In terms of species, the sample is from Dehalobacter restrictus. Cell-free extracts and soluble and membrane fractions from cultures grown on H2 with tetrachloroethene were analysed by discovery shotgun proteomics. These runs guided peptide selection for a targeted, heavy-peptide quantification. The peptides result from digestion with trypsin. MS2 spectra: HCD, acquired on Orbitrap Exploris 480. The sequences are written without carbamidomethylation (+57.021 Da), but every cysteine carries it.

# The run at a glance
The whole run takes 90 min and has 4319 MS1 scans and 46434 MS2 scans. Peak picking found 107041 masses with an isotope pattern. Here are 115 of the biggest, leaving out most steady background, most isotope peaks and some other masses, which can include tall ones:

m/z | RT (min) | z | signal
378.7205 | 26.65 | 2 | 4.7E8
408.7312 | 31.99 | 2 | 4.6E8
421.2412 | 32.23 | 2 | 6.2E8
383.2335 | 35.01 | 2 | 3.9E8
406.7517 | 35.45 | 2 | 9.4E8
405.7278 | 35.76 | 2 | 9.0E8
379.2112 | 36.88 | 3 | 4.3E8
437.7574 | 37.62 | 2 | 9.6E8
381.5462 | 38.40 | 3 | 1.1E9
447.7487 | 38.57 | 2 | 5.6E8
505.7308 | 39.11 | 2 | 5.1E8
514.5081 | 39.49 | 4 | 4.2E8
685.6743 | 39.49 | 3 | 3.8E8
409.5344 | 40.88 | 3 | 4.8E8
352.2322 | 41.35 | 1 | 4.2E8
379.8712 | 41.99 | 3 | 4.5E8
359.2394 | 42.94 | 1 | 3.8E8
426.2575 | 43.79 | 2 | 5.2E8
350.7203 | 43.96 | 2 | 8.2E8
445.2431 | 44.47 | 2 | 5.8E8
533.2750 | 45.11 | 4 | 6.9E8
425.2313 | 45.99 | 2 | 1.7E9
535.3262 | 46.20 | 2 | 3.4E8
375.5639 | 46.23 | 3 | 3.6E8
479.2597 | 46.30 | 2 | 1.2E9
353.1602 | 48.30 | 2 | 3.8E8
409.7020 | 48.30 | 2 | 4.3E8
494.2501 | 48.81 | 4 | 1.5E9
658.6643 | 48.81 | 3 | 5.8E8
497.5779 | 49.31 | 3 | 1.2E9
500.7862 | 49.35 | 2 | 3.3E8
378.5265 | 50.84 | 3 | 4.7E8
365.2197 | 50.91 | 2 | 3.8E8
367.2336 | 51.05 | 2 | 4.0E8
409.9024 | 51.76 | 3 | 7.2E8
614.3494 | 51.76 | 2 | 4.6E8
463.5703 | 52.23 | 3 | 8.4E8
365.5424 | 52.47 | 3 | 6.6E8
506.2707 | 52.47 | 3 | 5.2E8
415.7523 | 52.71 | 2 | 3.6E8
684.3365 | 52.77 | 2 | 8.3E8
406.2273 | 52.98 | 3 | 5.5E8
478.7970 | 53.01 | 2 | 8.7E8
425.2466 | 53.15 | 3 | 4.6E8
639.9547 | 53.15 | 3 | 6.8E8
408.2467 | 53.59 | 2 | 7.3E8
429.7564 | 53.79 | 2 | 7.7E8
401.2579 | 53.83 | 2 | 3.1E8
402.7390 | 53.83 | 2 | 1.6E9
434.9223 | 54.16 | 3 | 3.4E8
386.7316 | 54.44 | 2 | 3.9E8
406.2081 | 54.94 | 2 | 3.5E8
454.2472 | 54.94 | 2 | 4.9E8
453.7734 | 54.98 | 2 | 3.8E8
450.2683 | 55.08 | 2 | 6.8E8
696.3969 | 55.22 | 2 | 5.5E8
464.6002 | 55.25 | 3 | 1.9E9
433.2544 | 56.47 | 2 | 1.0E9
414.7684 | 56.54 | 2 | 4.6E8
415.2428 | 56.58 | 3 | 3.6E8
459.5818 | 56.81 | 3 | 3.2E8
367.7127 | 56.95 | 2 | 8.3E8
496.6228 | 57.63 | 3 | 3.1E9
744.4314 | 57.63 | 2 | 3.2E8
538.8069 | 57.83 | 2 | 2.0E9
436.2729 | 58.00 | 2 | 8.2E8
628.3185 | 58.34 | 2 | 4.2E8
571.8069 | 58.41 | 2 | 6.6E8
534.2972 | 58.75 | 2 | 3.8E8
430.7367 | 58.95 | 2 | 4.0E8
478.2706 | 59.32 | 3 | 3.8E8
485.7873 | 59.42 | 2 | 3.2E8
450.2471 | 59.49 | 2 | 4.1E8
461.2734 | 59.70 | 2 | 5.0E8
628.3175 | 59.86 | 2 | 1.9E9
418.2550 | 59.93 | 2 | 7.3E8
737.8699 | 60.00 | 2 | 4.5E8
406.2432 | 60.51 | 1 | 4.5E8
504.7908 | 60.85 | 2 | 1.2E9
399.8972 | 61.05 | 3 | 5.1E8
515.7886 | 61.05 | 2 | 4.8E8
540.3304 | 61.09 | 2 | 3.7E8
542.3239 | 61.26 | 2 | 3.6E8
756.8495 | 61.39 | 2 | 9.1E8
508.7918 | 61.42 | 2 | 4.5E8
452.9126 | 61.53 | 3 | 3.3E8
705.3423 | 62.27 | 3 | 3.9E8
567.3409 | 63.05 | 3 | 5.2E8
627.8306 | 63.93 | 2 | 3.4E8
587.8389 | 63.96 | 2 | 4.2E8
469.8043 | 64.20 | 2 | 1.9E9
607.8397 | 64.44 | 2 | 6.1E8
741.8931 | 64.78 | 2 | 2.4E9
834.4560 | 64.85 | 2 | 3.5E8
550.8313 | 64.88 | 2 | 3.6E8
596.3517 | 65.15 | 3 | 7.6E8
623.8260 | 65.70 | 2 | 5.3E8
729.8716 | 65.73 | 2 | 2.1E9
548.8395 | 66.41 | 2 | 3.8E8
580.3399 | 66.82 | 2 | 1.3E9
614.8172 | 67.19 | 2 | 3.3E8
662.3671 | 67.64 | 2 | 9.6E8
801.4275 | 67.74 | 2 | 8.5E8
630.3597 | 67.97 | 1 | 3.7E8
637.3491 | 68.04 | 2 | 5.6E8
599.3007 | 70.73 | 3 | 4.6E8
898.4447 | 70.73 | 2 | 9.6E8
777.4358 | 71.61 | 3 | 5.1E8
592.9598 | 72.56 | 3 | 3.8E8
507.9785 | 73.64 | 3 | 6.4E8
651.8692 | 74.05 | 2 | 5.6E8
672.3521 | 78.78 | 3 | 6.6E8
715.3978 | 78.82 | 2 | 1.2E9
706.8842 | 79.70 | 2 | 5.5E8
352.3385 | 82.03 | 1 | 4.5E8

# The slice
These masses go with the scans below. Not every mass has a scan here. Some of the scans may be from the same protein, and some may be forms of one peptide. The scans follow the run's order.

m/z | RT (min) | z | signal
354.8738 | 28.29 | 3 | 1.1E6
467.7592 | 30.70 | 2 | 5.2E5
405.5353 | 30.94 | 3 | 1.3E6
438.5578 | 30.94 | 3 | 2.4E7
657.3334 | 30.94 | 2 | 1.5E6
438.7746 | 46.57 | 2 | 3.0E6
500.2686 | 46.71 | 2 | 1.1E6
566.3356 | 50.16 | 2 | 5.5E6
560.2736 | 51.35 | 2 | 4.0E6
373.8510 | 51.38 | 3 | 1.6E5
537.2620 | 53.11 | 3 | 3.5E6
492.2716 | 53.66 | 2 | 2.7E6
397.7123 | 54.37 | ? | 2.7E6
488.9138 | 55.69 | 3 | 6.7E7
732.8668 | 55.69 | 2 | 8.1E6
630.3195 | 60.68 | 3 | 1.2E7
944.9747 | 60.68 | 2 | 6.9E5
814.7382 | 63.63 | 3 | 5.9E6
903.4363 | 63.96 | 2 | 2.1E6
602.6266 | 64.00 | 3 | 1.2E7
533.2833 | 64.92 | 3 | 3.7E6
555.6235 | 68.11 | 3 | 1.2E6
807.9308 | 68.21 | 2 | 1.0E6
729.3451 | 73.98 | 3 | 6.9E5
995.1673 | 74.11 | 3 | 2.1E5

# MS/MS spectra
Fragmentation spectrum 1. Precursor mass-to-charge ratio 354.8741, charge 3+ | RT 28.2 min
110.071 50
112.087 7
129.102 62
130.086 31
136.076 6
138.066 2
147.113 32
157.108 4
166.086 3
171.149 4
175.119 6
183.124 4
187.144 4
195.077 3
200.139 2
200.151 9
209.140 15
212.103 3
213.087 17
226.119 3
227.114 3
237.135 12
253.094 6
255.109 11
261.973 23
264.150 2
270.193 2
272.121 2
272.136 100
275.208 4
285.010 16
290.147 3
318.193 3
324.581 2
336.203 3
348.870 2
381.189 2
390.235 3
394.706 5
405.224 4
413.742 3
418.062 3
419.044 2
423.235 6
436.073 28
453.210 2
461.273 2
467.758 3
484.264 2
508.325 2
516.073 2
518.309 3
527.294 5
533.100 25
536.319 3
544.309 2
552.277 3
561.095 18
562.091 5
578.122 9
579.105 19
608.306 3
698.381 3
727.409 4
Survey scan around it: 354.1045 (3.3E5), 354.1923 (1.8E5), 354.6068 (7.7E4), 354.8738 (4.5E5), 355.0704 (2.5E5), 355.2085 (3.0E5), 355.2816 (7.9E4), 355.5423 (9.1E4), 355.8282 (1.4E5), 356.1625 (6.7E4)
Peak assignments: 147.11 is y(1) +K, 275.21 is y(2) +K, 390.24 is y(3) +D, 527.29 is y(4) +H, 264.15 is y(4)++, 727.41 is y(6) +SL, 413.74 is y(7)++ +V, 237.14 is b(2) +HV, 336.20 is b(3) +V, 423.24 is b(4) +S, 536.32 is b(5) +L, 394.71 is b(7)++ +HD, 129.10 is y(1)-H2O, 130.09 is y(1)-NH3, 318.19 is b(3)-H2O, 405.22 is b(4)-H2O, 518.31 is b(5)-H2O, 209.14 is a(2), 508.33 is a(5), 348.87 is prec-H2O+++, 381.19 is internal HDK, 453.21 is internal SLHD, 110.07 is immonium H
Top candidate: HVVSLHDKK (confidence 99%)
From: RNA methyltransferase (GQ588_01885, A0A857DGY5)

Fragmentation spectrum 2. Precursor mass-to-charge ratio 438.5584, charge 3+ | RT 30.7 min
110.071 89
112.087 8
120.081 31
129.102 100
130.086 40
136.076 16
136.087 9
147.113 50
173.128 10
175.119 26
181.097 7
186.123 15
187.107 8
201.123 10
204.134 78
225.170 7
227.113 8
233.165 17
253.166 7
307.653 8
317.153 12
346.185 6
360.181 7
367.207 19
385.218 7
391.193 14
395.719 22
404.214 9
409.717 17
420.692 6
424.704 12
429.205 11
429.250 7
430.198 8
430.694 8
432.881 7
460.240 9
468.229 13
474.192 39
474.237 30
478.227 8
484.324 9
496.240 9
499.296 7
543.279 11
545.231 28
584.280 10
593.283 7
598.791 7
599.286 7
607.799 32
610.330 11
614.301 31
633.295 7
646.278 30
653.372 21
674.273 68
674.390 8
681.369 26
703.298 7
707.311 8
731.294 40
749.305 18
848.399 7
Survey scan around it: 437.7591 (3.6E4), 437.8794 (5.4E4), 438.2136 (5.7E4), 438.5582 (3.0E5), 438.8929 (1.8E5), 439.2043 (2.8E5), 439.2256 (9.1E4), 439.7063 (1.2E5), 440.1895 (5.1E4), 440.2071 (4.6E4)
Peak assignments: 147.11 is y(1) +K, 204.13 is y(2) +G, 496.24 is y(4) +EY, 633.30 is y(5) +H, 317.15 is y(5)++, 543.28 is y(9)++, 607.80 is y(10)++ +E, 385.22 is b(3) +VER, 610.33 is b(5) +PQ, 681.37 is b(6) +A, 409.72 is b(7)++ +H, 474.24 is b(8)++ +E, 584.28 is b(10)++ +YG, 129.10 is y(1)-H2O, 130.09 is y(1)-NH3, 186.12 is y(2)-H2O, 187.11 is y(2)-NH3, 478.23 is y(4)-H2O, 598.79 is y(10)-H2O++, 599.29 is y(10)-NH3++, 367.21 is b(3)-H2O, 201.12 is a(2), 653.37 is a(6), 432.88 is prec-NH3+++, 110.07 is immonium H, 112.09 is immonium R-NH3, 136.08 is immonium Y
Top candidate: VERPQAHEYGK (confidence 99%)
From: GMP synthase [glutamine-hydrolyzing] (guaA, A0A857DLK2)

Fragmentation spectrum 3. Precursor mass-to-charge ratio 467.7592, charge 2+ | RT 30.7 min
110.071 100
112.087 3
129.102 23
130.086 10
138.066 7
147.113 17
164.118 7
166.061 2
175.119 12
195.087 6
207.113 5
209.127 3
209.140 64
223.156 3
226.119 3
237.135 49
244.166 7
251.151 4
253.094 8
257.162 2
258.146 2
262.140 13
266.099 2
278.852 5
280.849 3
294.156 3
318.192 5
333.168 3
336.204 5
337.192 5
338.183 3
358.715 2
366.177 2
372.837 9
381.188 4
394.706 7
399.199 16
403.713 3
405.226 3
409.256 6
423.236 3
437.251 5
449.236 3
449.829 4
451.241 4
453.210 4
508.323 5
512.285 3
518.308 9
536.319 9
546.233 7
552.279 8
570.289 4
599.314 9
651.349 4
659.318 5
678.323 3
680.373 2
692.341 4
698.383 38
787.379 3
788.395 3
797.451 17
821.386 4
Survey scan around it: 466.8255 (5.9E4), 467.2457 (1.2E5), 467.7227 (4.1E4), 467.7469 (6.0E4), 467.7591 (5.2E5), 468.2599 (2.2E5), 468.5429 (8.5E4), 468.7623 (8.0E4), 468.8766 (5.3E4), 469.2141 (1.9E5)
Compared with scan 1, this peptide measures about 128.10 Da lighter. Shared peaks include scan 1's b(2), b(3), b(4), b(5), b(7)++ and y(1). Moved by the same mass: scan 1's y(3) to 262.14 (y(2) here), y(4) to 399.20 (y(3) here), y(6) to 599.31 (y(5) here).
Peak assignments: 147.11 is y(1) +K, 262.14 is y(2) +D, 399.20 is y(3) +H, 512.29 is y(4) +L, 599.31 is y(5) +S, 698.38 is y(6) +V, 797.45 is y(7) +V, 237.14 is b(2) +HV, 336.20 is b(3) +V, 423.24 is b(4) +S, 536.32 is b(5) +L, 337.19 is b(6)++ +H, 394.71 is b(7)++ +D, 129.10 is y(1)-H2O, 130.09 is y(1)-NH3, 381.19 is y(3)-H2O, 680.37 is y(6)-H2O, 318.19 is b(3)-H2O, 405.23 is b(4)-H2O, 518.31 is b(5)-H2O, 209.14 is a(2), 508.32 is a(5), 223.16 is internal LH-CO, 251.15 is internal LH, 253.09 is internal HD, 338.18 is internal SLH, 366.18 is internal LHD, 437.25 is internal VSLH, 453.21 is internal SLHD, 110.07 is immonium H
Top candidate: HVVSLHDK (confidence 99%)
From: RNA methyltransferase (GQ588_01885, A0A857DGY5)

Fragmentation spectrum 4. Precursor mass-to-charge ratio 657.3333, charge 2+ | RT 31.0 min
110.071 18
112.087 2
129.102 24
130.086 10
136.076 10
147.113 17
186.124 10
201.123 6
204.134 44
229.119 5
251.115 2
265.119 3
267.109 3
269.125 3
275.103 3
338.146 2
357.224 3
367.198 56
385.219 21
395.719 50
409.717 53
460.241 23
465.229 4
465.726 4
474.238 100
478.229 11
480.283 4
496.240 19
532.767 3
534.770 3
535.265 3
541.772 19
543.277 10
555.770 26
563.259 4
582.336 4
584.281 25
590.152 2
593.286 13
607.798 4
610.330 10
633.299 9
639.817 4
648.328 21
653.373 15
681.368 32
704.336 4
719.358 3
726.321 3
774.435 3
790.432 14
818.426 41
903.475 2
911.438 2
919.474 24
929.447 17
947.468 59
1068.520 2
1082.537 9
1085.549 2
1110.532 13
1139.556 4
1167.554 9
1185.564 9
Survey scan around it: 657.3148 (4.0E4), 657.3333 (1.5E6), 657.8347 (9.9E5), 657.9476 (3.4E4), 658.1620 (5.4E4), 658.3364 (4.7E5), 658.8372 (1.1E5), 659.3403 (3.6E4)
Same neutral mass as scan 2, at another charge and at about the same time. The peaks in common include scan 2's b(8)++, b(10)++, y(1), y(2), y(4), y(5), y(9)++ and y(10)++.
Peak assignments: 147.11 is y(1) +K, 204.13 is y(2) +G, 367.20 is y(3) +Y, 496.24 is y(4) +E, 633.30 is y(5) +H, 704.34 is y(6) +A, 929.45 is y(8) +PQ, 465.23 is y(8)++, 1085.55 is y(9) +R, 543.28 is y(9)++, 607.80 is y(10)++ +E, 229.12 is b(2) +VE, 385.22 is b(3) +R, 610.33 is b(5) +PQ, 681.37 is b(6) +A, 818.43 is b(7) +H, 409.72 is b(7)++, 947.47 is b(8) +E, 474.24 is b(8)++, 1110.53 is b(9) +Y, 555.77 is b(9)++, 1167.55 is b(10) +G, 584.28 is b(10)++, 129.10 is y(1)-H2O, 130.09 is y(1)-NH3, 186.12 is y(2)-H2O, 478.23 is y(4)-H2O, 911.44 is y(8)-H2O, 1068.52 is y(9)-NH3, 534.77 is y(9)-NH3++, 465.73 is b(8)-NH3++, 201.12 is a(2), 357.22 is a(3), 582.34 is a(5), 653.37 is a(6), 790.43 is a(7), 919.47 is a(8), 1082.54 is a(9), 1139.56 is a(10), 648.33 is prec-H2O++, 267.11 is internal HE, 338.15 is internal AHE, 563.26 is internal PQAHE, 726.32 is internal PQAHEY, 110.07 is immonium H, 112.09 is immonium R-NH3, 136.08 is immonium Y
Top candidate: VERPQAHEYGK (confidence 99%)
From: GMP synthase [glutamine-hydrolyzing] (guaA, A0A857DLK2)

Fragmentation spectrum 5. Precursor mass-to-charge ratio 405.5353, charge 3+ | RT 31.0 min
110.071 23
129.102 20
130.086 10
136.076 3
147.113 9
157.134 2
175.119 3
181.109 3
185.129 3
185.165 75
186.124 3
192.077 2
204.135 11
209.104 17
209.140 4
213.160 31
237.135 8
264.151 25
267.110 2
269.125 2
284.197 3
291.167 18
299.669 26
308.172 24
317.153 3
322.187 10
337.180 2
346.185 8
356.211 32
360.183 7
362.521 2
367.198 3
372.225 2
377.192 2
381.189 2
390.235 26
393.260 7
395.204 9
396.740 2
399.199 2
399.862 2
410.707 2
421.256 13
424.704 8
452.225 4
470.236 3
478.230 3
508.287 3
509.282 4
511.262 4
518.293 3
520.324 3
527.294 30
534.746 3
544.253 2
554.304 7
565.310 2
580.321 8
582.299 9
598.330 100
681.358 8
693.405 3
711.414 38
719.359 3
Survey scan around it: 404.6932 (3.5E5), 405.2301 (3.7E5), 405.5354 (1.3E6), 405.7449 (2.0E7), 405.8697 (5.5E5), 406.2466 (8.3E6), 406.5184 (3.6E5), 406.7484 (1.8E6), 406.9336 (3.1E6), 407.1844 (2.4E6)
Against scan 4, the neutral mass is about 99.07 Da lighter. The two peak together, so the shorter may have broken off the longer in the ion source. The peaks in common include scan 4's y(1), y(2) and y(3). Moved by the same mass, divided by the ion's charge: that scan's b(5) to 511.26 (b(4) here), b(6) to 582.30 (b(5) here), b(7) to 719.36 (b(6) here), b(7)++ to 360.18 (b(6)++ here), b(8)++ to 424.70 (b(7)++ here).
Peak assignments: 147.11 is y(1) +K, 204.14 is y(2) +G, 367.20 is y(3) +Y, 317.15 is y(5)++ +HE, 362.52 is y(9)+++, 511.26 is b(4), 582.30 is b(5) +A, 719.36 is b(6) +H, 360.18 is b(6)++, 424.70 is b(7)++ +E, 534.75 is b(9)++ +YG, 129.10 is y(1)-H2O, 130.09 is y(1)-NH3, 186.12 is y(2)-H2O, 478.23 is y(4)-H2O, 269.13 is b(2)-NH3, 554.30 is a(5), 399.86 is prec-NH3+++, 110.07 is immonium H, 136.08 is immonium Y
Top candidate: ERPQAHEYGK (confidence 90%)
From: GMP synthase [glutamine-hydrolyzing] (guaA, A0A857DLK2)

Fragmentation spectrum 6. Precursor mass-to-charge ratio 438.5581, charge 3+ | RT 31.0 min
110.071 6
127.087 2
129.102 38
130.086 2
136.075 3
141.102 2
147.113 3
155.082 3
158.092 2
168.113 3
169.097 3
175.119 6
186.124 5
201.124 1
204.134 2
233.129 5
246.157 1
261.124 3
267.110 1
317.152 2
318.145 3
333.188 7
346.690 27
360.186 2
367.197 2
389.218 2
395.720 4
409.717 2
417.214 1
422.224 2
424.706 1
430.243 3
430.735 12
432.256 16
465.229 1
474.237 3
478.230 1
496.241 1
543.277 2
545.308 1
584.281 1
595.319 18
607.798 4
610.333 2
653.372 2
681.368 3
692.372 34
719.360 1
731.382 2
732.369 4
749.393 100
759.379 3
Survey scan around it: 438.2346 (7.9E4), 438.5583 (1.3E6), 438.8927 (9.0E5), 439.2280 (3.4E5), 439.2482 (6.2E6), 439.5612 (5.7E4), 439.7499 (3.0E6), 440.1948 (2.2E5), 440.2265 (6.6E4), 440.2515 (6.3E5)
The same neutral mass as scan 4, at another charge and at about the same time. Recurring here: scan 4's b(10)++, y(1), y(2), y(3), y(4), y(8)++, y(9)++ and y(10)++.
Peak assignments: 147.11 is y(1) +K, 204.13 is y(2) +G, 367.20 is y(3) +Y, 496.24 is y(4) +E, 317.15 is y(5)++ +H, 465.23 is y(8)++ +PQA, 543.28 is y(9)++ +R, 607.80 is y(10)++ +E, 610.33 is b(5), 681.37 is b(6) +A, 409.72 is b(7)++ +H, 474.24 is b(8)++ +E, 584.28 is b(10)++ +YG, 129.10 is y(1)-H2O, 130.09 is y(1)-NH3, 478.23 is y(4)-H2O, 233.13 is b(4)-NH3++, 201.12 is a(2), 653.37 is a(6), 110.07 is immonium H, 136.08 is immonium Y
Top candidate: VERPQAHEYGK (confidence 90%)
From: GMP synthase [glutamine-hydrolyzing] (guaA, A0A857DLK2)
Likely co-fragmented peptide: KGPYVSAR [z=2] - 175.12 is y(1), 186.12 is b(2), 246.16 is y(2), 333.19 is y(3), 432.26 is y(4), 545.31 is b(5), 595.32 is y(5), 692.37 is y(6), 749.39 is y(7)

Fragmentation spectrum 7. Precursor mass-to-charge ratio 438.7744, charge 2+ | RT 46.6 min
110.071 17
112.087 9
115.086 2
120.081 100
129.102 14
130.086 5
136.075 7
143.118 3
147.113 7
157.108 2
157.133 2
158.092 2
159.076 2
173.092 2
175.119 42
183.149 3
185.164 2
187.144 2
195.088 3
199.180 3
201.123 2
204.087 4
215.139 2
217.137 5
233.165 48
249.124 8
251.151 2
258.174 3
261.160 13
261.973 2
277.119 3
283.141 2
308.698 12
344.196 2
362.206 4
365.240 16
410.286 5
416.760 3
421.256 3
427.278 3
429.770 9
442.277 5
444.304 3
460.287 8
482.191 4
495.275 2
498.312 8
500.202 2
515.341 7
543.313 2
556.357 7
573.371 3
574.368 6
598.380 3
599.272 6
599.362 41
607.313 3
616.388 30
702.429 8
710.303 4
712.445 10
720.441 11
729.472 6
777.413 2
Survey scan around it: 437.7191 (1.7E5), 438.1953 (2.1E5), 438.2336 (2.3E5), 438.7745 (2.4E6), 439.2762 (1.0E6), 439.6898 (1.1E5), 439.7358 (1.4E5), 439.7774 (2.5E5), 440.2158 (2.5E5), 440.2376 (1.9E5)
Peak assignments: 175.12 is y(1) +R, 444.30 is y(3) +LR, 515.34 is y(4) +A, 258.17 is y(4)++, 616.39 is y(5) +T, 308.70 is y(5)++, 729.47 is y(6) +L, 365.24 is y(6)++, 261.16 is b(2) +FL, 362.21 is b(3) +T, 702.43 is b(6) +ALR, 157.11 is y(1)-H2O, 158.09 is y(1)-NH3, 427.28 is y(3)-NH3, 498.31 is y(4)-NH3, 598.38 is y(5)-H2O, 599.36 is y(5)-NH3, 712.45 is y(6)-NH3, 344.20 is b(3)-H2O, 233.17 is a(2), 429.77 is prec-H2O++, 173.09 is internal TA, 187.14 is internal LT-CO, 215.14 is internal LT, 442.28 is internal TALR, 112.09 is immonium R-NH3, 120.08 is immonium F
Top candidate: FLTALRR (confidence 99%)
From: Hydrogenase formation protein HypD (hypD, A0A857DIY3)

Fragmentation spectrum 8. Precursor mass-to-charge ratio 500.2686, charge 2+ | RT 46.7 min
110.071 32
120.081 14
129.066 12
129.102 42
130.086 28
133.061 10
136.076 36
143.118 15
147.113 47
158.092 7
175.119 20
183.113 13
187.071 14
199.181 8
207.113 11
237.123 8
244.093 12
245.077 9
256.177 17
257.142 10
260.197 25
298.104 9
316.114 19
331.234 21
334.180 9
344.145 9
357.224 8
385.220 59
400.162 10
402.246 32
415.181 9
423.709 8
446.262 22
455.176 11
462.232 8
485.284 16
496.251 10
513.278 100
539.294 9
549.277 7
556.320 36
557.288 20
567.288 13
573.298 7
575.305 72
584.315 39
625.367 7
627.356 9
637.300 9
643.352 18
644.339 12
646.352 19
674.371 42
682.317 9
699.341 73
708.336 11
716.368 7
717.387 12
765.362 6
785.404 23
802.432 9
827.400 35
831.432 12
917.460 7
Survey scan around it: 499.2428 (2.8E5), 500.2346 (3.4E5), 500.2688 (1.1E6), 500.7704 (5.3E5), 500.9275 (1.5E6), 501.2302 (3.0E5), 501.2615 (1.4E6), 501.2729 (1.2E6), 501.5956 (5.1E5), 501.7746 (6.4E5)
Peak assignments: 147.11 is y(1) +K, 260.20 is y(2) +L, 625.37 is y(5) +DHI, 129.10 is y(1)-H2O, 130.09 is y(1)-NH3, 110.07 is immonium H
Top candidate: M(+15.99)NLDHILK (confidence 90%)
From: Hydrogenase formation protein HypD (hypD, A0A857DIY3)
Likely co-fragmented peptide: RVEQADQVEDALK [z=3] - 256.18 is b(2), 331.23 is y(3), 385.22 is b(3), 446.26 is y(4), 513.28 is b(4), 575.31 is y(5), 584.32 is b(5), 674.37 is y(6), 699.34 is b(6), 802.43 is y(7), 827.40 is b(7), 917.46 is y(8)

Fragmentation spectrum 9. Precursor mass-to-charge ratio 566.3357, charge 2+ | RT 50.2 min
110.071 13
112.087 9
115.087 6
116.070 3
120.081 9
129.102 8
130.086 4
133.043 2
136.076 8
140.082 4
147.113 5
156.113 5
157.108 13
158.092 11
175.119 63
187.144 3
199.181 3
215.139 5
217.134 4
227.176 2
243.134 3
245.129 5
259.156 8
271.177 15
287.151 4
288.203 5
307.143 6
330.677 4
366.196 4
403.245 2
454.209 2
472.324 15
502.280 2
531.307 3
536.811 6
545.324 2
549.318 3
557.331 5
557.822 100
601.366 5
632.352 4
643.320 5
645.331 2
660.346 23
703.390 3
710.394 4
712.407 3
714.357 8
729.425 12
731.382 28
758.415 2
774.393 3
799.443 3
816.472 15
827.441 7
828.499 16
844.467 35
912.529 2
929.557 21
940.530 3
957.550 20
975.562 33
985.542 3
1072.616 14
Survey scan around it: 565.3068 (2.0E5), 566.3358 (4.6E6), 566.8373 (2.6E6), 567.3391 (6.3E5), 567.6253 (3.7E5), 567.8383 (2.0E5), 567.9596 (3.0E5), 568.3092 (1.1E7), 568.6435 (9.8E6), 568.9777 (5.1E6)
Peak assignments: 175.12 is y(1) +R, 288.20 is y(2) +L, 472.32 is y(4) +AI, 601.37 is y(5) +E, 729.43 is y(6) +Q, 828.50 is y(7) +V, 975.56 is y(8) +F, 403.25 is b(3) +RFV, 531.31 is b(4) +Q, 660.35 is b(5) +E, 330.68 is b(5)++, 731.38 is b(6) +A, 366.20 is b(6)++, 844.47 is b(7) +I, 957.55 is b(8) +L, 157.11 is y(1)-H2O, 158.09 is y(1)-NH3, 271.18 is y(2)-NH3, 287.15 is b(2)-NH3, 643.32 is b(5)-NH3, 714.36 is b(6)-NH3, 827.44 is b(7)-NH3, 940.53 is b(8)-NH3, 632.35 is a(5), 703.39 is a(6), 816.47 is a(7), 929.56 is a(8), 557.33 is prec-H2O++, 557.82 is prec-NH3++, 199.18 is internal IL-CO, 227.18 is internal IL, 112.09 is immonium R-NH3, 120.08 is immonium F
Top candidate: RFVQEAILR (confidence 99%)
From: RNA methyltransferase (GQ588_01885, A0A857DGY5)

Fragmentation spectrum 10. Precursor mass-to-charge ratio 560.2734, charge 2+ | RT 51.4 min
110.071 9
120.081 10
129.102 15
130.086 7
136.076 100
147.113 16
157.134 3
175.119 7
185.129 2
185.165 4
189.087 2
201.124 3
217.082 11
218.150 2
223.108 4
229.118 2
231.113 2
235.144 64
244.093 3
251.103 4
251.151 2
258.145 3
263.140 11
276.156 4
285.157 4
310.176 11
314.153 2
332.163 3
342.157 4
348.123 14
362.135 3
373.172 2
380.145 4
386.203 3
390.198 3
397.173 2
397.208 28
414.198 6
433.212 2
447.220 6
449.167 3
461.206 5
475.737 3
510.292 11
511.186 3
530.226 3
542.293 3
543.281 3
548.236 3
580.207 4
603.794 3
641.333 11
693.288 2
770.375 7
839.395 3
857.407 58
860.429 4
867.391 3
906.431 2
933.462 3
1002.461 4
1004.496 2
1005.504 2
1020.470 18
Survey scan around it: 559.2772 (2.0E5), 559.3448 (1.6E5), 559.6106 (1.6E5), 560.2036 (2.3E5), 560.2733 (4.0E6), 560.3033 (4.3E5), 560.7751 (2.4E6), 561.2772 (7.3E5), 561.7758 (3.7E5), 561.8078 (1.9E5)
Peak assignments: 147.11 is y(1) +K, 310.18 is y(2) +Y, 397.21 is y(3) +S, 510.29 is y(4) +I, 641.33 is y(5) +M, 770.38 is y(6) +E, 857.41 is y(7) +S, 1020.47 is y(8) +Y, 263.14 is b(2) +VY, 129.10 is y(1)-H2O, 130.09 is y(1)-NH3, 839.40 is y(7)-H2O, 1002.46 is y(8)-H2O, 332.16 is b(3)-H2O, 461.21 is b(4)-H2O, 235.14 is a(2), 189.09 is internal SE-CO, 201.12 is internal IS, 217.08 is internal SE, 223.11 is internal YS-CO, 251.10 is internal YS, 348.12 is internal SEM, 362.14 is internal YSE-H2O, 380.15 is internal YSE, 511.19 is internal YSEM, 136.08 is immonium Y
Top candidate: VYSEMISYK (confidence 99%)
From: GMP synthase [glutamine-hydrolyzing] (guaA, A0A857DLK2)

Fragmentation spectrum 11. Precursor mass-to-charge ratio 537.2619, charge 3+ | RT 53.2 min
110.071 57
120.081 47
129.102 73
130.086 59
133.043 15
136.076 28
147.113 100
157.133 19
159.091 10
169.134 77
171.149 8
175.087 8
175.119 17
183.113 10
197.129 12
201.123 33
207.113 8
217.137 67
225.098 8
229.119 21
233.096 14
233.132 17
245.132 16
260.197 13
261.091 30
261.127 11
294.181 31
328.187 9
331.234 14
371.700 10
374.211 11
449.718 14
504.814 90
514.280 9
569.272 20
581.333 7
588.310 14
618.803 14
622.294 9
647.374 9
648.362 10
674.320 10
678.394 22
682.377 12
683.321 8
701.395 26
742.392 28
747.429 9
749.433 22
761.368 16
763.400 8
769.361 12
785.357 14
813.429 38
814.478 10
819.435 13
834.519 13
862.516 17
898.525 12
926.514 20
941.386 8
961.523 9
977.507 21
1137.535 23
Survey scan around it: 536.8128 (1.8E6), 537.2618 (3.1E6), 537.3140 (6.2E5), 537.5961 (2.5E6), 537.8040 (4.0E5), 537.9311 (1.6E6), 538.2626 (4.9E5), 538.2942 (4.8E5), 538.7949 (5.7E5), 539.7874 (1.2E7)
Peak assignments: 147.11 is y(1) +K, 294.18 is y(2) +F, 581.33 is y(5) +SSI, 682.38 is y(6) +T, 819.44 is y(7) +H, 977.51 is y(9) +GT, 1137.54 is y(10) +C, 569.27 is y(10)++, 618.80 is y(11)++ +V, 683.32 is y(12)++ +E, 245.13 is b(2) +IM, 129.10 is y(1)-H2O, 130.09 is y(1)-NH3, 674.32 is y(12)-H2O++, 217.14 is a(2), 110.07 is immonium H, 120.08 is immonium F, 133.04 is immonium C(cam)
Top candidate: IMEVCGTHTSSIFK (confidence 99%)
From: Hydrogenase formation protein HypD (hypD, A0A857DIY3)

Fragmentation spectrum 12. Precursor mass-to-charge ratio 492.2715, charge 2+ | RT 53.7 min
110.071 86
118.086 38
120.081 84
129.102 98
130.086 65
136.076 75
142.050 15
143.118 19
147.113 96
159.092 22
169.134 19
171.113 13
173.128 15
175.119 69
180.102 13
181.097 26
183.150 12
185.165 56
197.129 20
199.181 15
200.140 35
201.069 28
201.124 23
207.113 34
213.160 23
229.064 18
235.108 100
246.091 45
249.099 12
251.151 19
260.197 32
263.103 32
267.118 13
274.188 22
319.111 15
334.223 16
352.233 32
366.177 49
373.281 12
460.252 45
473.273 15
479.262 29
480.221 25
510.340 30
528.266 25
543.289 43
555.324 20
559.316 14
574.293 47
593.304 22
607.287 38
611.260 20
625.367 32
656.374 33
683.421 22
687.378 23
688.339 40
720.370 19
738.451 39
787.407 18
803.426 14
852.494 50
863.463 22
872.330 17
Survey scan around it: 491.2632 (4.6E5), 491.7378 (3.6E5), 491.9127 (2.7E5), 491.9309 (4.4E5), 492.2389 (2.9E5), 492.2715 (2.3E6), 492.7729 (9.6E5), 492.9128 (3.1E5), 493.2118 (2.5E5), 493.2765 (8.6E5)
Relative to scan 8, the neutral mass is about 15.99 Da lighter. Recurring here: scan 8's y(1), y(2) and y(5).
Peak assignments: 147.11 is y(1) +K, 260.20 is y(2) +L, 373.28 is y(3) +I, 510.34 is y(4) +H, 625.37 is y(5) +D, 738.45 is y(6) +L, 852.49 is y(7) +N, 246.09 is b(2) +MN, 611.26 is b(5) +LDH, 129.10 is y(1)-H2O, 130.09 is y(1)-NH3, 229.06 is b(2)-NH3, 366.18 is internal LDH, 479.26 is internal LDHI, 480.22 is internal NLDH, 110.07 is immonium H
Top candidate: MNLDHILK (confidence 99%)
From: Hydrogenase formation protein HypD (hypD, A0A857DIY3)

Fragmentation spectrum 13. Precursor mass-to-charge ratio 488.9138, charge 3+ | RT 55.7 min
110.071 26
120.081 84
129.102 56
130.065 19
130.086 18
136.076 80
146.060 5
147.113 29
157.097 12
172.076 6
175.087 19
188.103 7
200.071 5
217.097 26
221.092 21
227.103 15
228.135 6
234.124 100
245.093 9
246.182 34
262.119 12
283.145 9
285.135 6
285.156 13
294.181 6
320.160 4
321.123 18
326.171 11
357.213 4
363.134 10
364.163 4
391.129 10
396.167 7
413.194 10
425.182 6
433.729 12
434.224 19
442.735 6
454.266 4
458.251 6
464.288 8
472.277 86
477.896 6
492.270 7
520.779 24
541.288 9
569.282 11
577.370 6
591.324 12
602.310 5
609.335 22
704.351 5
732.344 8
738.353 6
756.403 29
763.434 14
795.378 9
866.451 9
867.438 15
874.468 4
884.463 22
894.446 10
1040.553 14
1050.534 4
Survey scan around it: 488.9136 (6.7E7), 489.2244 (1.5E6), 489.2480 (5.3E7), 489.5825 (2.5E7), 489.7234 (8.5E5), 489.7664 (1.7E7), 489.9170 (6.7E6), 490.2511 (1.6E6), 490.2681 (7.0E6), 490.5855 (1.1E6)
Peak assignments: 147.11 is y(1) +K, 246.18 is y(2) +V, 472.28 is y(4) +PE, 609.34 is y(5) +H, 756.40 is y(6) +F, 884.46 is y(7) +Q, 442.74 is y(7)++, 492.27 is y(8)++ +V, 1040.55 is y(9) +G, 520.78 is y(9)++, 602.31 is y(10)++ +Y, 262.12 is b(2) +NF, 425.18 is b(3) +Y, 129.10 is y(1)-H2O, 130.09 is y(1)-NH3, 357.21 is y(3)-H2O, 454.27 is y(4)-H2O, 591.32 is y(5)-H2O, 866.45 is y(7)-H2O, 867.44 is y(7)-NH3, 433.73 is y(7)-H2O++, 434.22 is y(7)-NH3++, 245.09 is b(2)-NH3, 234.12 is a(2), 157.10 is internal GV, 221.09 is internal YG, 227.10 is internal PE, 228.14 is internal VQ, 285.14 is internal FH, 285.16 is internal GVQ, 320.16 is internal YGV, 326.17 is internal PEV, 364.16 is internal HPE, 413.19 is internal QFH, 110.07 is immonium H, 120.08 is immonium F, 136.08 is immonium Y
Top candidate: NFYGVQFHPEVK (confidence 99%)
From: GMP synthase [glutamine-hydrolyzing] (guaA, A0A857DLK2)

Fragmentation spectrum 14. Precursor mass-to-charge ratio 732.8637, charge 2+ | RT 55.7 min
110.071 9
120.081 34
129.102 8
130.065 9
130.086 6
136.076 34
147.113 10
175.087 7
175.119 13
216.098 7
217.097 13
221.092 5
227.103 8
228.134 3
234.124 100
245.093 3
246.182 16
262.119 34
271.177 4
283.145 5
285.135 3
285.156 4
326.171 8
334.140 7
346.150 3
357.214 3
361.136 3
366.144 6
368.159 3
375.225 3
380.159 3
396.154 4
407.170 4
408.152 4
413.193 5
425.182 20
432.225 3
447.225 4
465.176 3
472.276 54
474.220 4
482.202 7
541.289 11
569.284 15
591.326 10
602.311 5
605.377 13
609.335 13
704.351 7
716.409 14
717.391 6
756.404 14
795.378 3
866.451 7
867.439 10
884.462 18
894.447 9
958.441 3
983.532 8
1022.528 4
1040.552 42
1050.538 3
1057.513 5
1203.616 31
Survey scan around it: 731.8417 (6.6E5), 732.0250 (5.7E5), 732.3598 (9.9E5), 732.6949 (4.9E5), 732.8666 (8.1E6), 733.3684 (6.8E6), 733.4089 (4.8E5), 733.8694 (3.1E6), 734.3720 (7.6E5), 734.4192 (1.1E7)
The same neutral mass as scan 13, at another charge and at about the same time. The peaks in common include scan 13's y(1), y(2), y(4), y(5), y(6), y(7), y(9) and y(10)++.
Peak assignments: 147.11 is y(1) +K, 246.18 is y(2) +V, 375.23 is y(3) +E, 472.28 is y(4) +P, 609.34 is y(5) +H, 756.40 is y(6) +F, 884.46 is y(7) +Q, 983.53 is y(8) +V, 1040.55 is y(9) +G, 1203.62 is y(10) +Y, 602.31 is y(10)++, 262.12 is b(2) +NF, 425.18 is b(3) +Y, 482.20 is b(4) +G, 129.10 is y(1)-H2O, 130.09 is y(1)-NH3, 357.21 is y(3)-H2O, 591.33 is y(5)-H2O, 866.45 is y(7)-H2O, 867.44 is y(7)-NH3, 245.09 is b(2)-NH3, 407.17 is b(3)-H2O, 408.15 is b(3)-NH3, 465.18 is b(4)-NH3, 234.12 is a(2), 221.09 is internal YG, 227.10 is internal PE, 228.13 is internal VQ, 285.14 is internal FH, 285.16 is internal GVQ, 326.17 is internal PEV, 368.16 is internal FYG, 413.19 is internal QFH, 432.23 is internal GVQF, 110.07 is immonium H, 120.08 is immonium F, 136.08 is immonium Y
Top candidate: NFYGVQFHPEVK (confidence 90%)
From: GMP synthase [glutamine-hydrolyzing] (guaA, A0A857DLK2)

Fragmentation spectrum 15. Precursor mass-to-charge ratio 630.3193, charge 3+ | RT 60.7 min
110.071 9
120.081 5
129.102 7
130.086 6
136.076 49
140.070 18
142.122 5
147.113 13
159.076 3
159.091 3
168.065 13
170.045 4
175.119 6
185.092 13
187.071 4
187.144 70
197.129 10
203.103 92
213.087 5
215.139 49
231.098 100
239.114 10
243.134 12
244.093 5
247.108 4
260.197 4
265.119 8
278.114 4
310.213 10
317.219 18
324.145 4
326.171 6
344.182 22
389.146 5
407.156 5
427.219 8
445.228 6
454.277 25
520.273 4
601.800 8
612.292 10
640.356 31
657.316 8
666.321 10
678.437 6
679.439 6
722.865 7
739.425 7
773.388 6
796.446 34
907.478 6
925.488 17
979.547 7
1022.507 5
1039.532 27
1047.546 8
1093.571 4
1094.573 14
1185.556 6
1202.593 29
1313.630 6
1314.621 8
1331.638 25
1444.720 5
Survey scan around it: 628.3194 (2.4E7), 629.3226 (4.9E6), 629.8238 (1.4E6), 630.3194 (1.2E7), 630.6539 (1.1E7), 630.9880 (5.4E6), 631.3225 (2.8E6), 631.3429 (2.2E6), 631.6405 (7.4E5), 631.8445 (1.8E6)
Peak assignments: 147.11 is y(1) +K, 260.20 is y(2) +L, 317.22 is y(3) +G, 454.28 is y(4) +H, 640.36 is y(5) +W, 739.43 is y(6) +V, 796.45 is y(7) +G, 925.49 is y(8) +E, 1039.53 is y(9) +N, 520.27 is y(9)++, 1202.59 is y(10) +Y, 601.80 is y(10)++, 1331.64 is y(11) +E, 666.32 is y(11)++, 1444.72 is y(12) +I, 722.87 is y(12)++, 773.39 is y(13)++ +T, 231.10 is b(2) +TE, 344.18 is b(3) +I, 445.23 is b(4) +T, 129.10 is y(1)-H2O, 130.09 is y(1)-NH3, 907.48 is y(8)-H2O, 1022.51 is y(9)-NH3, 1313.63 is y(11)-H2O, 1314.62 is y(11)-NH3, 657.32 is y(11)-H2O++, 213.09 is b(2)-H2O, 326.17 is b(3)-H2O, 427.22 is b(4)-H2O, 203.10 is a(2), 159.08 is internal EG-CO, 187.07 is internal EG, 187.14 is internal IT-CO, 197.13 is internal IT-H2O, 215.14 is internal IT, 243.13 is internal EI, 244.09 is internal NE, 278.11 is internal YN, 324.15 is internal WH, 389.15 is internal EYN-H2O, 407.16 is internal EYN, 110.07 is immonium H, 136.08 is immonium Y, 159.09 is immonium W
Top candidate: TEITIEYNEGVWHGLK (confidence 99%)
From: GMP synthase [glutamine-hydrolyzing] (guaA, A0A857DLK2)

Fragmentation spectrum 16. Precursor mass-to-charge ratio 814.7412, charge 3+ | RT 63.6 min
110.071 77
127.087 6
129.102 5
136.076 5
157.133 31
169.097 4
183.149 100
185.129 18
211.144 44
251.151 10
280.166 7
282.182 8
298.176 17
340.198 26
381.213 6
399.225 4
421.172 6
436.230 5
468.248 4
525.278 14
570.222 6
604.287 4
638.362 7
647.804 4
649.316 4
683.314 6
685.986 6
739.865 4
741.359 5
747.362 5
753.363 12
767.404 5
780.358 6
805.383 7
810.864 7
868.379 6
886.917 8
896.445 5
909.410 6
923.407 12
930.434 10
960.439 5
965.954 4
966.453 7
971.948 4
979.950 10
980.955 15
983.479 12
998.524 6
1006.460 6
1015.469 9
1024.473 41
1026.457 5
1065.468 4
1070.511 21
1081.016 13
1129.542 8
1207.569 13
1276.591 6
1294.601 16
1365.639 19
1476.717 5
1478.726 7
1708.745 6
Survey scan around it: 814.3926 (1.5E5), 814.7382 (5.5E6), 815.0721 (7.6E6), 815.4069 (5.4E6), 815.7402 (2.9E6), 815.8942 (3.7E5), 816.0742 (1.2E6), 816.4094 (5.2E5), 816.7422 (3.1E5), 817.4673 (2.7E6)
Peak assignments: none made
Top candidate: no peptide assigned

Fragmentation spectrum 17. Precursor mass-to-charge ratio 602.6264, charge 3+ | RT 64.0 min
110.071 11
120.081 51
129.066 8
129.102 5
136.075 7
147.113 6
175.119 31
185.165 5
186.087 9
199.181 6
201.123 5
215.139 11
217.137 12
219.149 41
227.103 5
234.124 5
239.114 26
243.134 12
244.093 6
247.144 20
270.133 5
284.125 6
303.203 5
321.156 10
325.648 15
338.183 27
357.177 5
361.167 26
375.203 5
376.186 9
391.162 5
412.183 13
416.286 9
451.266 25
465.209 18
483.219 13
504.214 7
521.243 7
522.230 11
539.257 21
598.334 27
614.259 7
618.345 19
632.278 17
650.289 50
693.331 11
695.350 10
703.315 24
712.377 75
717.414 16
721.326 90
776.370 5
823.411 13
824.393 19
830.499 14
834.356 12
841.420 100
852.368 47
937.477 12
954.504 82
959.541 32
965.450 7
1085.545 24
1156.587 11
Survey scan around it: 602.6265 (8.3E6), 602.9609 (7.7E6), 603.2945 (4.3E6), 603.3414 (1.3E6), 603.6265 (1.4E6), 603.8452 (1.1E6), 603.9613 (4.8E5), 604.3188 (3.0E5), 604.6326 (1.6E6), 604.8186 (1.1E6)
Peak assignments: 175.12 is y(1) +R, 338.18 is y(2) +Y, 451.27 is y(3) +L, 598.33 is y(4) +F, 712.38 is y(5) +N, 841.42 is y(6) +E, 954.50 is y(7) +L, 1085.55 is y(8) +M, 1156.59 is y(9) +A, 239.11 is b(2) +HT, 465.21 is b(4) +PE, 522.23 is b(5) +G, 650.29 is b(6) +Q, 325.65 is b(6)++, 721.33 is b(7) +A, 361.17 is b(7)++, 852.37 is b(8) +M, 965.45 is b(9) +L, 321.16 is y(2)-NH3, 695.35 is y(5)-NH3, 823.41 is y(6)-H2O, 824.39 is y(6)-NH3, 937.48 is y(7)-NH3, 632.28 is b(6)-H2O, 703.32 is b(7)-H2O, 834.36 is b(8)-H2O, 693.33 is a(7), 186.09 is internal GQ, 215.14 is internal LE-CO, 227.10 is internal PE, 243.13 is internal LE, 244.09 is internal EN, 284.13 is internal PEG, 357.18 is internal LEN, 375.20 is internal NFL, 391.16 is internal ENF, 412.18 is internal PEGQ, 483.22 is internal PEGQA, 614.26 is internal PEGQAM, 110.07 is immonium H, 120.08 is immonium F, 136.08 is immonium Y
Top candidate: HTPEGQAMLENFLYR (confidence 99%)
From: GMP synthase [glutamine-hydrolyzing] (guaA, A0A857DLK2)
Likely co-fragmented peptide: FVELVSDLGVK [z=2] - 147.11 is y(1), 247.14 is b(2), 303.20 is y(3), 376.19 is b(3), 416.29 is y(4), 618.35 is y(6), 717.41 is y(7), 830.50 is y(8), 959.54 is y(9)

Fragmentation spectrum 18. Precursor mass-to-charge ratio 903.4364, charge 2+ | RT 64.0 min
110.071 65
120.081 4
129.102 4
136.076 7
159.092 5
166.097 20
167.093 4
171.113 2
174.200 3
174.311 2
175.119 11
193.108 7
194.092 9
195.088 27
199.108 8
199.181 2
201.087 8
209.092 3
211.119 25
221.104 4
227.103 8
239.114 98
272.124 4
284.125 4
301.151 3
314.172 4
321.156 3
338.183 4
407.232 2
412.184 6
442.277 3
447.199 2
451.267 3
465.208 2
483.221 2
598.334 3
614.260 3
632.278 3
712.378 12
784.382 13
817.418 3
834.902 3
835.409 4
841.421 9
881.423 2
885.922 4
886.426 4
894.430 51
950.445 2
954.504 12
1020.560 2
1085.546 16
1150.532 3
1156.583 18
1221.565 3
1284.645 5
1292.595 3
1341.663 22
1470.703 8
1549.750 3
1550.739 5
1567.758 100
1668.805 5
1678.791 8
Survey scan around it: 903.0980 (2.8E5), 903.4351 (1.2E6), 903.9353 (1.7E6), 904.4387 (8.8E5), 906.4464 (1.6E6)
Same neutral mass as scan 17, at another charge and at about the same time. Shared peaks include that scan's y(2), y(3), y(4), y(5), y(6), y(7), y(8) and y(9).
Peak assignments: 175.12 is y(1) +R, 338.18 is y(2) +Y, 451.27 is y(3) +L, 598.33 is y(4) +F, 712.38 is y(5) +N, 841.42 is y(6) +E, 954.50 is y(7) +L, 1085.55 is y(8) +M, 1156.58 is y(9) +A, 1284.65 is y(10) +Q, 1341.66 is y(11) +G, 1470.70 is y(12) +E, 1567.76 is y(13) +P, 784.38 is y(13)++, 1668.81 is y(14) +T, 834.90 is y(14)++, 239.11 is b(2) +HT, 465.21 is b(4) +PE, 321.16 is y(2)-NH3, 1549.75 is y(13)-H2O, 1550.74 is y(13)-NH3, 221.10 is b(2)-H2O, 447.20 is b(4)-H2O, 632.28 is b(6)-H2O, 211.12 is a(2), 894.43 is prec-H2O++, 171.11 is internal TP-CO, 199.11 is internal TP, 209.09 is internal PE-H2O, 227.10 is internal PE, 284.13 is internal PEG, 412.18 is internal PEGQ, 483.22 is internal PEGQA, 614.26 is internal PEGQAM, 110.07 is immonium H, 120.08 is immonium F, 136.08 is immonium Y, 835.41 is y(14)++ 13C
Top candidate: HTPEGQAMLENFLYR (confidence 99%)
From: GMP synthase [glutamine-hydrolyzing] (guaA, A0A857DLK2)

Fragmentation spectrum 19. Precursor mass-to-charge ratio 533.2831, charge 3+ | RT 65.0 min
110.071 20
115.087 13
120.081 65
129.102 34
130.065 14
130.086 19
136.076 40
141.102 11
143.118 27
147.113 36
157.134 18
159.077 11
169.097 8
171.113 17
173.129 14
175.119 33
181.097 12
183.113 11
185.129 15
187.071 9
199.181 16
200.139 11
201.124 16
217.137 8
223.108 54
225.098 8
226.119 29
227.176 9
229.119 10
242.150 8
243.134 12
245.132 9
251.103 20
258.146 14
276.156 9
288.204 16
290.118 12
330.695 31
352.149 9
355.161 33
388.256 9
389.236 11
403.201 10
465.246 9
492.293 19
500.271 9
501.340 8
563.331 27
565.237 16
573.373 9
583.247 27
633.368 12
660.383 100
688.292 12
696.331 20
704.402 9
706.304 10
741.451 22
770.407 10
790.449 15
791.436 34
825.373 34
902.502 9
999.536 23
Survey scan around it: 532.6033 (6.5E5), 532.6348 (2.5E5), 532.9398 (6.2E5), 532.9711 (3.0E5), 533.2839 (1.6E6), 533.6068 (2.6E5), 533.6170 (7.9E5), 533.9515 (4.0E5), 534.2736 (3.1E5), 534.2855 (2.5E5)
Peak assignments: 175.12 is y(1) +R, 288.20 is y(2) +I, 492.29 is y(4) +GF, 563.33 is y(5) +A, 660.38 is y(6) +P, 330.70 is y(6)++, 902.50 is y(8) +EL, 225.10 is b(2) +SH, 583.25 is b(6), 696.33 is b(7) +L, 825.37 is b(8) +E, 565.24 is b(6)-H2O, 226.12 is internal PAG, 110.07 is immonium H, 120.08 is immonium F
Top candidate: SHGDSVLELPAGFIR (confidence 99%)
From: GMP synthase [glutamine-hydrolyzing] (guaA, A0A857DLK2)

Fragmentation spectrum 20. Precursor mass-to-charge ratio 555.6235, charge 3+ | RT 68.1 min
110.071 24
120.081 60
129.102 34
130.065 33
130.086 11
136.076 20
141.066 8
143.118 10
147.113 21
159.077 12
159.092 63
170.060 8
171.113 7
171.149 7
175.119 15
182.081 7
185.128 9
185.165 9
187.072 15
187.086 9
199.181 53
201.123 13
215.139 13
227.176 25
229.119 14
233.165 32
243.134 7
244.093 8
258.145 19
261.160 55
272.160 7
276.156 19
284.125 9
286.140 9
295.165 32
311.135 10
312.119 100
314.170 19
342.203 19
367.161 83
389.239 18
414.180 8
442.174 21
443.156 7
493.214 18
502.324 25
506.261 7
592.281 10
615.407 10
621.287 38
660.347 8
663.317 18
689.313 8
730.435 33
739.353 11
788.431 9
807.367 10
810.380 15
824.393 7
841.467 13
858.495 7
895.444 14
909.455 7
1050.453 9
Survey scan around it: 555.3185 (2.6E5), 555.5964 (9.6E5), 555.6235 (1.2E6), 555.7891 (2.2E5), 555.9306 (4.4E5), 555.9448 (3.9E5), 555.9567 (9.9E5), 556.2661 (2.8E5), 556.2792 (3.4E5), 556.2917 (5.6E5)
Peak assignments: 147.11 is y(1) +K, 276.16 is y(2) +E, 389.24 is y(3) +I, 502.32 is y(4) +L, 615.41 is y(5) +I, 730.44 is y(6) +D, 858.50 is y(7) +Q, 506.26 is b(4), 621.29 is b(5) +D, 807.37 is b(6) +W, 1050.45 is b(8) +QD, 129.10 is y(1)-H2O, 130.09 is y(1)-NH3, 258.15 is y(2)-H2O, 841.47 is y(7)-NH3, 342.20 is internal DIL, 120.08 is immonium F, 159.09 is immonium W
Top candidate: KTEFDWQDILIEK (confidence 99%)
From: RNA methyltransferase (GQ588_01885, A0A857DGY5)

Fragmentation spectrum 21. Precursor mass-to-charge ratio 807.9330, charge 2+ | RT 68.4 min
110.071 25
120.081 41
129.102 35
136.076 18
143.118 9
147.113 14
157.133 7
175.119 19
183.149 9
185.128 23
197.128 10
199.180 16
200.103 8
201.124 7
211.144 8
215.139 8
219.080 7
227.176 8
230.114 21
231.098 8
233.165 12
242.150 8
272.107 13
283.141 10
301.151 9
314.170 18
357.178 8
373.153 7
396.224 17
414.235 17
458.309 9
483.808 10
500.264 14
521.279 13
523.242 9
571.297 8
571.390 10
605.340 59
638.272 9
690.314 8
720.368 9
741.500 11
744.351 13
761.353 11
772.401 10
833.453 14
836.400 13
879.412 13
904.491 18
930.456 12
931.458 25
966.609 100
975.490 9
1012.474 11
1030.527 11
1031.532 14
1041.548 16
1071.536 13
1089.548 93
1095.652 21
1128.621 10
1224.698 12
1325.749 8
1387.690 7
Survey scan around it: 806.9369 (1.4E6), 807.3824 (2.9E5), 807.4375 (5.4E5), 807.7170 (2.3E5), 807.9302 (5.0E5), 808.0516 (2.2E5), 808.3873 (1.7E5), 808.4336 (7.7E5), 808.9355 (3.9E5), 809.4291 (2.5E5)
Peak assignments: 175.12 is y(1) +R, 458.31 is y(4) +GII, 571.39 is y(5) +L, 741.50 is y(7) +GI, 966.61 is y(9) +PQ, 483.81 is y(9)++, 1095.65 is y(10) +E, 1224.70 is y(11) +E, 1325.75 is y(12) +T, 219.08 is b(2) +MS, 272.11 is b(3)-H2O, 373.15 is b(4)-H2O, 283.14 is internal PQG, 396.22 is internal PQGI
Top candidate: MSATEEPQGILGIIR (confidence 99%)
From: RNA methyltransferase (GQ588_01885, A0A857DGY5)

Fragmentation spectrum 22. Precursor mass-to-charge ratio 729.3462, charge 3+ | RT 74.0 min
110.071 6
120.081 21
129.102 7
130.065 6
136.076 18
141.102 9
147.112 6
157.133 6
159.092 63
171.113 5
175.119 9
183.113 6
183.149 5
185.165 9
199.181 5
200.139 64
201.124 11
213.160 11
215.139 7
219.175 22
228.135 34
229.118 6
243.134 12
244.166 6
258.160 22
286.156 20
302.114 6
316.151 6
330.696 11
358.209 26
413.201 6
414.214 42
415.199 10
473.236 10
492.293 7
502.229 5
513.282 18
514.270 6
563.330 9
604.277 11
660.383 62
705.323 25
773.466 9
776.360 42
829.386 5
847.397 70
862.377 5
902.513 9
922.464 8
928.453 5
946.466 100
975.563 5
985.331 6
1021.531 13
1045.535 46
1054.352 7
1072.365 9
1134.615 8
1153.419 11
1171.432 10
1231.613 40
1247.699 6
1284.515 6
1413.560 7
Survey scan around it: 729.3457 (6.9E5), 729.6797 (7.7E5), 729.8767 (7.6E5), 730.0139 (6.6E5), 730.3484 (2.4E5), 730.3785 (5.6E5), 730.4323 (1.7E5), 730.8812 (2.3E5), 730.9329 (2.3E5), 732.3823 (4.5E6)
Relative to scan 19, this peptide measures about 588.19 Da heavier. Shared peaks include scan 19's y(1), y(4), y(5), y(6), y(6)++ and y(8). Moved by the same mass: that scan's b(6) to 1171.43 (b(10) here), b(7) to 1284.52 (b(11) here), b(8) to 1413.56 (b(12) here).
Peak assignments: 175.12 is y(1) +R, 492.29 is y(4) +GFI, 563.33 is y(5) +A, 660.38 is y(6) +P, 330.70 is y(6)++, 773.47 is y(7) +L, 902.51 is y(8) +E, 985.33 is b(8), 1072.37 is b(9) +S, 1171.43 is b(10) +V, 1284.52 is b(11) +L, 1413.56 is b(12) +E, 1054.35 is b(9)-H2O, 1153.42 is b(10)-H2O, 110.07 is immonium H, 120.08 is immonium F, 159.09 is immonium W
Top candidate: (-17.03)-QCWMSHGDSVLELPAGFIR (confidence 99%)
From: GMP synthase [glutamine-hydrolyzing] (guaA, A0A857DLK2)

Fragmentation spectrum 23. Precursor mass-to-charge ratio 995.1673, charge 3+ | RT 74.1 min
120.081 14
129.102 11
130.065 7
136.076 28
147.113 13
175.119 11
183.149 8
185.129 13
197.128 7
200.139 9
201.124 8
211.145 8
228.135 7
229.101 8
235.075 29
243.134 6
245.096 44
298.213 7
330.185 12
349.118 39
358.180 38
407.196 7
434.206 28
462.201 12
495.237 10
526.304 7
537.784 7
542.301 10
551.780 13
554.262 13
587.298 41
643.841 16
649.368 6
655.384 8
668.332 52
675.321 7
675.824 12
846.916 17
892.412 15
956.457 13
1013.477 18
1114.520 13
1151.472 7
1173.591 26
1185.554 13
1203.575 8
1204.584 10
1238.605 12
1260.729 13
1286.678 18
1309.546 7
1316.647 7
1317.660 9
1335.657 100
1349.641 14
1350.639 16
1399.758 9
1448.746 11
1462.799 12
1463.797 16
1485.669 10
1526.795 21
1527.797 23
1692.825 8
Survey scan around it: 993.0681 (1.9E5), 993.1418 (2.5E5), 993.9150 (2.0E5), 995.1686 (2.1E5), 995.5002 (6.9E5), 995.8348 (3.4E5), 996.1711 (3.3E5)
Peak assignments: 147.11 is y(1) +K, 407.20 is y(3) +ME, 554.26 is y(4) +F, 956.46 is y(8), 1013.48 is y(9) +G, 1114.52 is y(10) +T, 1185.55 is y(11) +A, 1485.67 is y(14) +GNE, 892.41 is b(7), 495.24 is b(8)++ +P, 551.78 is b(9)++ +L, 1173.59 is b(10) +A, 587.30 is b(10)++, 1286.68 is b(11) +L, 643.84 is b(11)++, 1399.76 is b(12) +I, 129.10 is y(1)-H2O, 298.21 is internal LAL, 120.08 is immonium F, 136.08 is immonium Y
Top candidate: TNIREDYPLALIVGNEATGPSAFFMEK (confidence 99%)
From: RNA methyltransferase (GQ588_01885, A0A857DGY5)

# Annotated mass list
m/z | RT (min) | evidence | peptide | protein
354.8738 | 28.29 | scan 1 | HVVSLHDKK | RNA methyltransferase (A0A857DGY5)
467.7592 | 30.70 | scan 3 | HVVSLHDK | RNA methyltransferase (A0A857DGY5)
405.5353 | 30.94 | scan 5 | ERPQAHEYGK | guaA
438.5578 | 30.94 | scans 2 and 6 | VERPQAHEYGK | guaA
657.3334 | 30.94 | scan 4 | VERPQAHEYGK | guaA
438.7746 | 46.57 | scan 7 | FLTALRR | hypD
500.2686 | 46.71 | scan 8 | M(+15.99)NLDHILK | hypD
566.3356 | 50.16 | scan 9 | RFVQEAILR | RNA methyltransferase (A0A857DGY5)
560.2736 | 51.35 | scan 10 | VYSEMISYK | guaA
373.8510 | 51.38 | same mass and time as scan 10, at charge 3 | VYSEMISYK | guaA
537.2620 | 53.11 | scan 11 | IMEVCGTHTSSIFK | hypD
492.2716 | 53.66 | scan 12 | MNLDHILK | hypD
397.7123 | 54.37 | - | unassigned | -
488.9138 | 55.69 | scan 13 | NFYGVQFHPEVK | guaA
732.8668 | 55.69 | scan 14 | NFYGVQFHPEVK | guaA
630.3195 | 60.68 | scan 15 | TEITIEYNEGVWHGLK | guaA
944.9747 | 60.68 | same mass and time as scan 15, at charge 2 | TEITIEYNEGVWHGLK | guaA
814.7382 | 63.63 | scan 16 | unassigned | -
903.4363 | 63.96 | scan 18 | HTPEGQAMLENFLYR | guaA
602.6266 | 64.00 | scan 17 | HTPEGQAMLENFLYR | guaA
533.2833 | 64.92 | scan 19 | SHGDSVLELPAGFIR | guaA
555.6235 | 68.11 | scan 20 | KTEFDWQDILIEK | RNA methyltransferase (A0A857DGY5)
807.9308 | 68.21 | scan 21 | MSATEEPQGILGIIR | RNA methyltransferase (A0A857DGY5)
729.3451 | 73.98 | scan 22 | (-17.03)-QCWMSHGDSVLELPAGFIR | guaA
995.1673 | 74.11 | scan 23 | TNIREDYPLALIVGNEATGPSAFFMEK | RNA methyltransferase (A0A857DGY5)

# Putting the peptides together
- Scans 1, 3, 9, 20, 21 and 23: 6 peptides of RNA methyltransferase (GQ588_01885, A0A857DGY5). These scans cover residues 12-20, 34-42, 94-121 and 212-238 of its 274 residues.
- Scans 2, 4, 5, 6, 10, 13, 14, 15, 17, 18, 19 and 22: 8 peptides of GMP synthase [glutamine-hydrolyzing] (guaA, A0A857DLK2). These scans cover residues 28-36, 96-122, 126-144 and 162-188 of its 510 residues.
- Scans 7, 8, 11 and 12: 3 peptides of Hydrogenase formation protein HypD (hypD, A0A857DIY3). These scans cover residues 1-8, 19-32 and 153-159 of its 348 residues.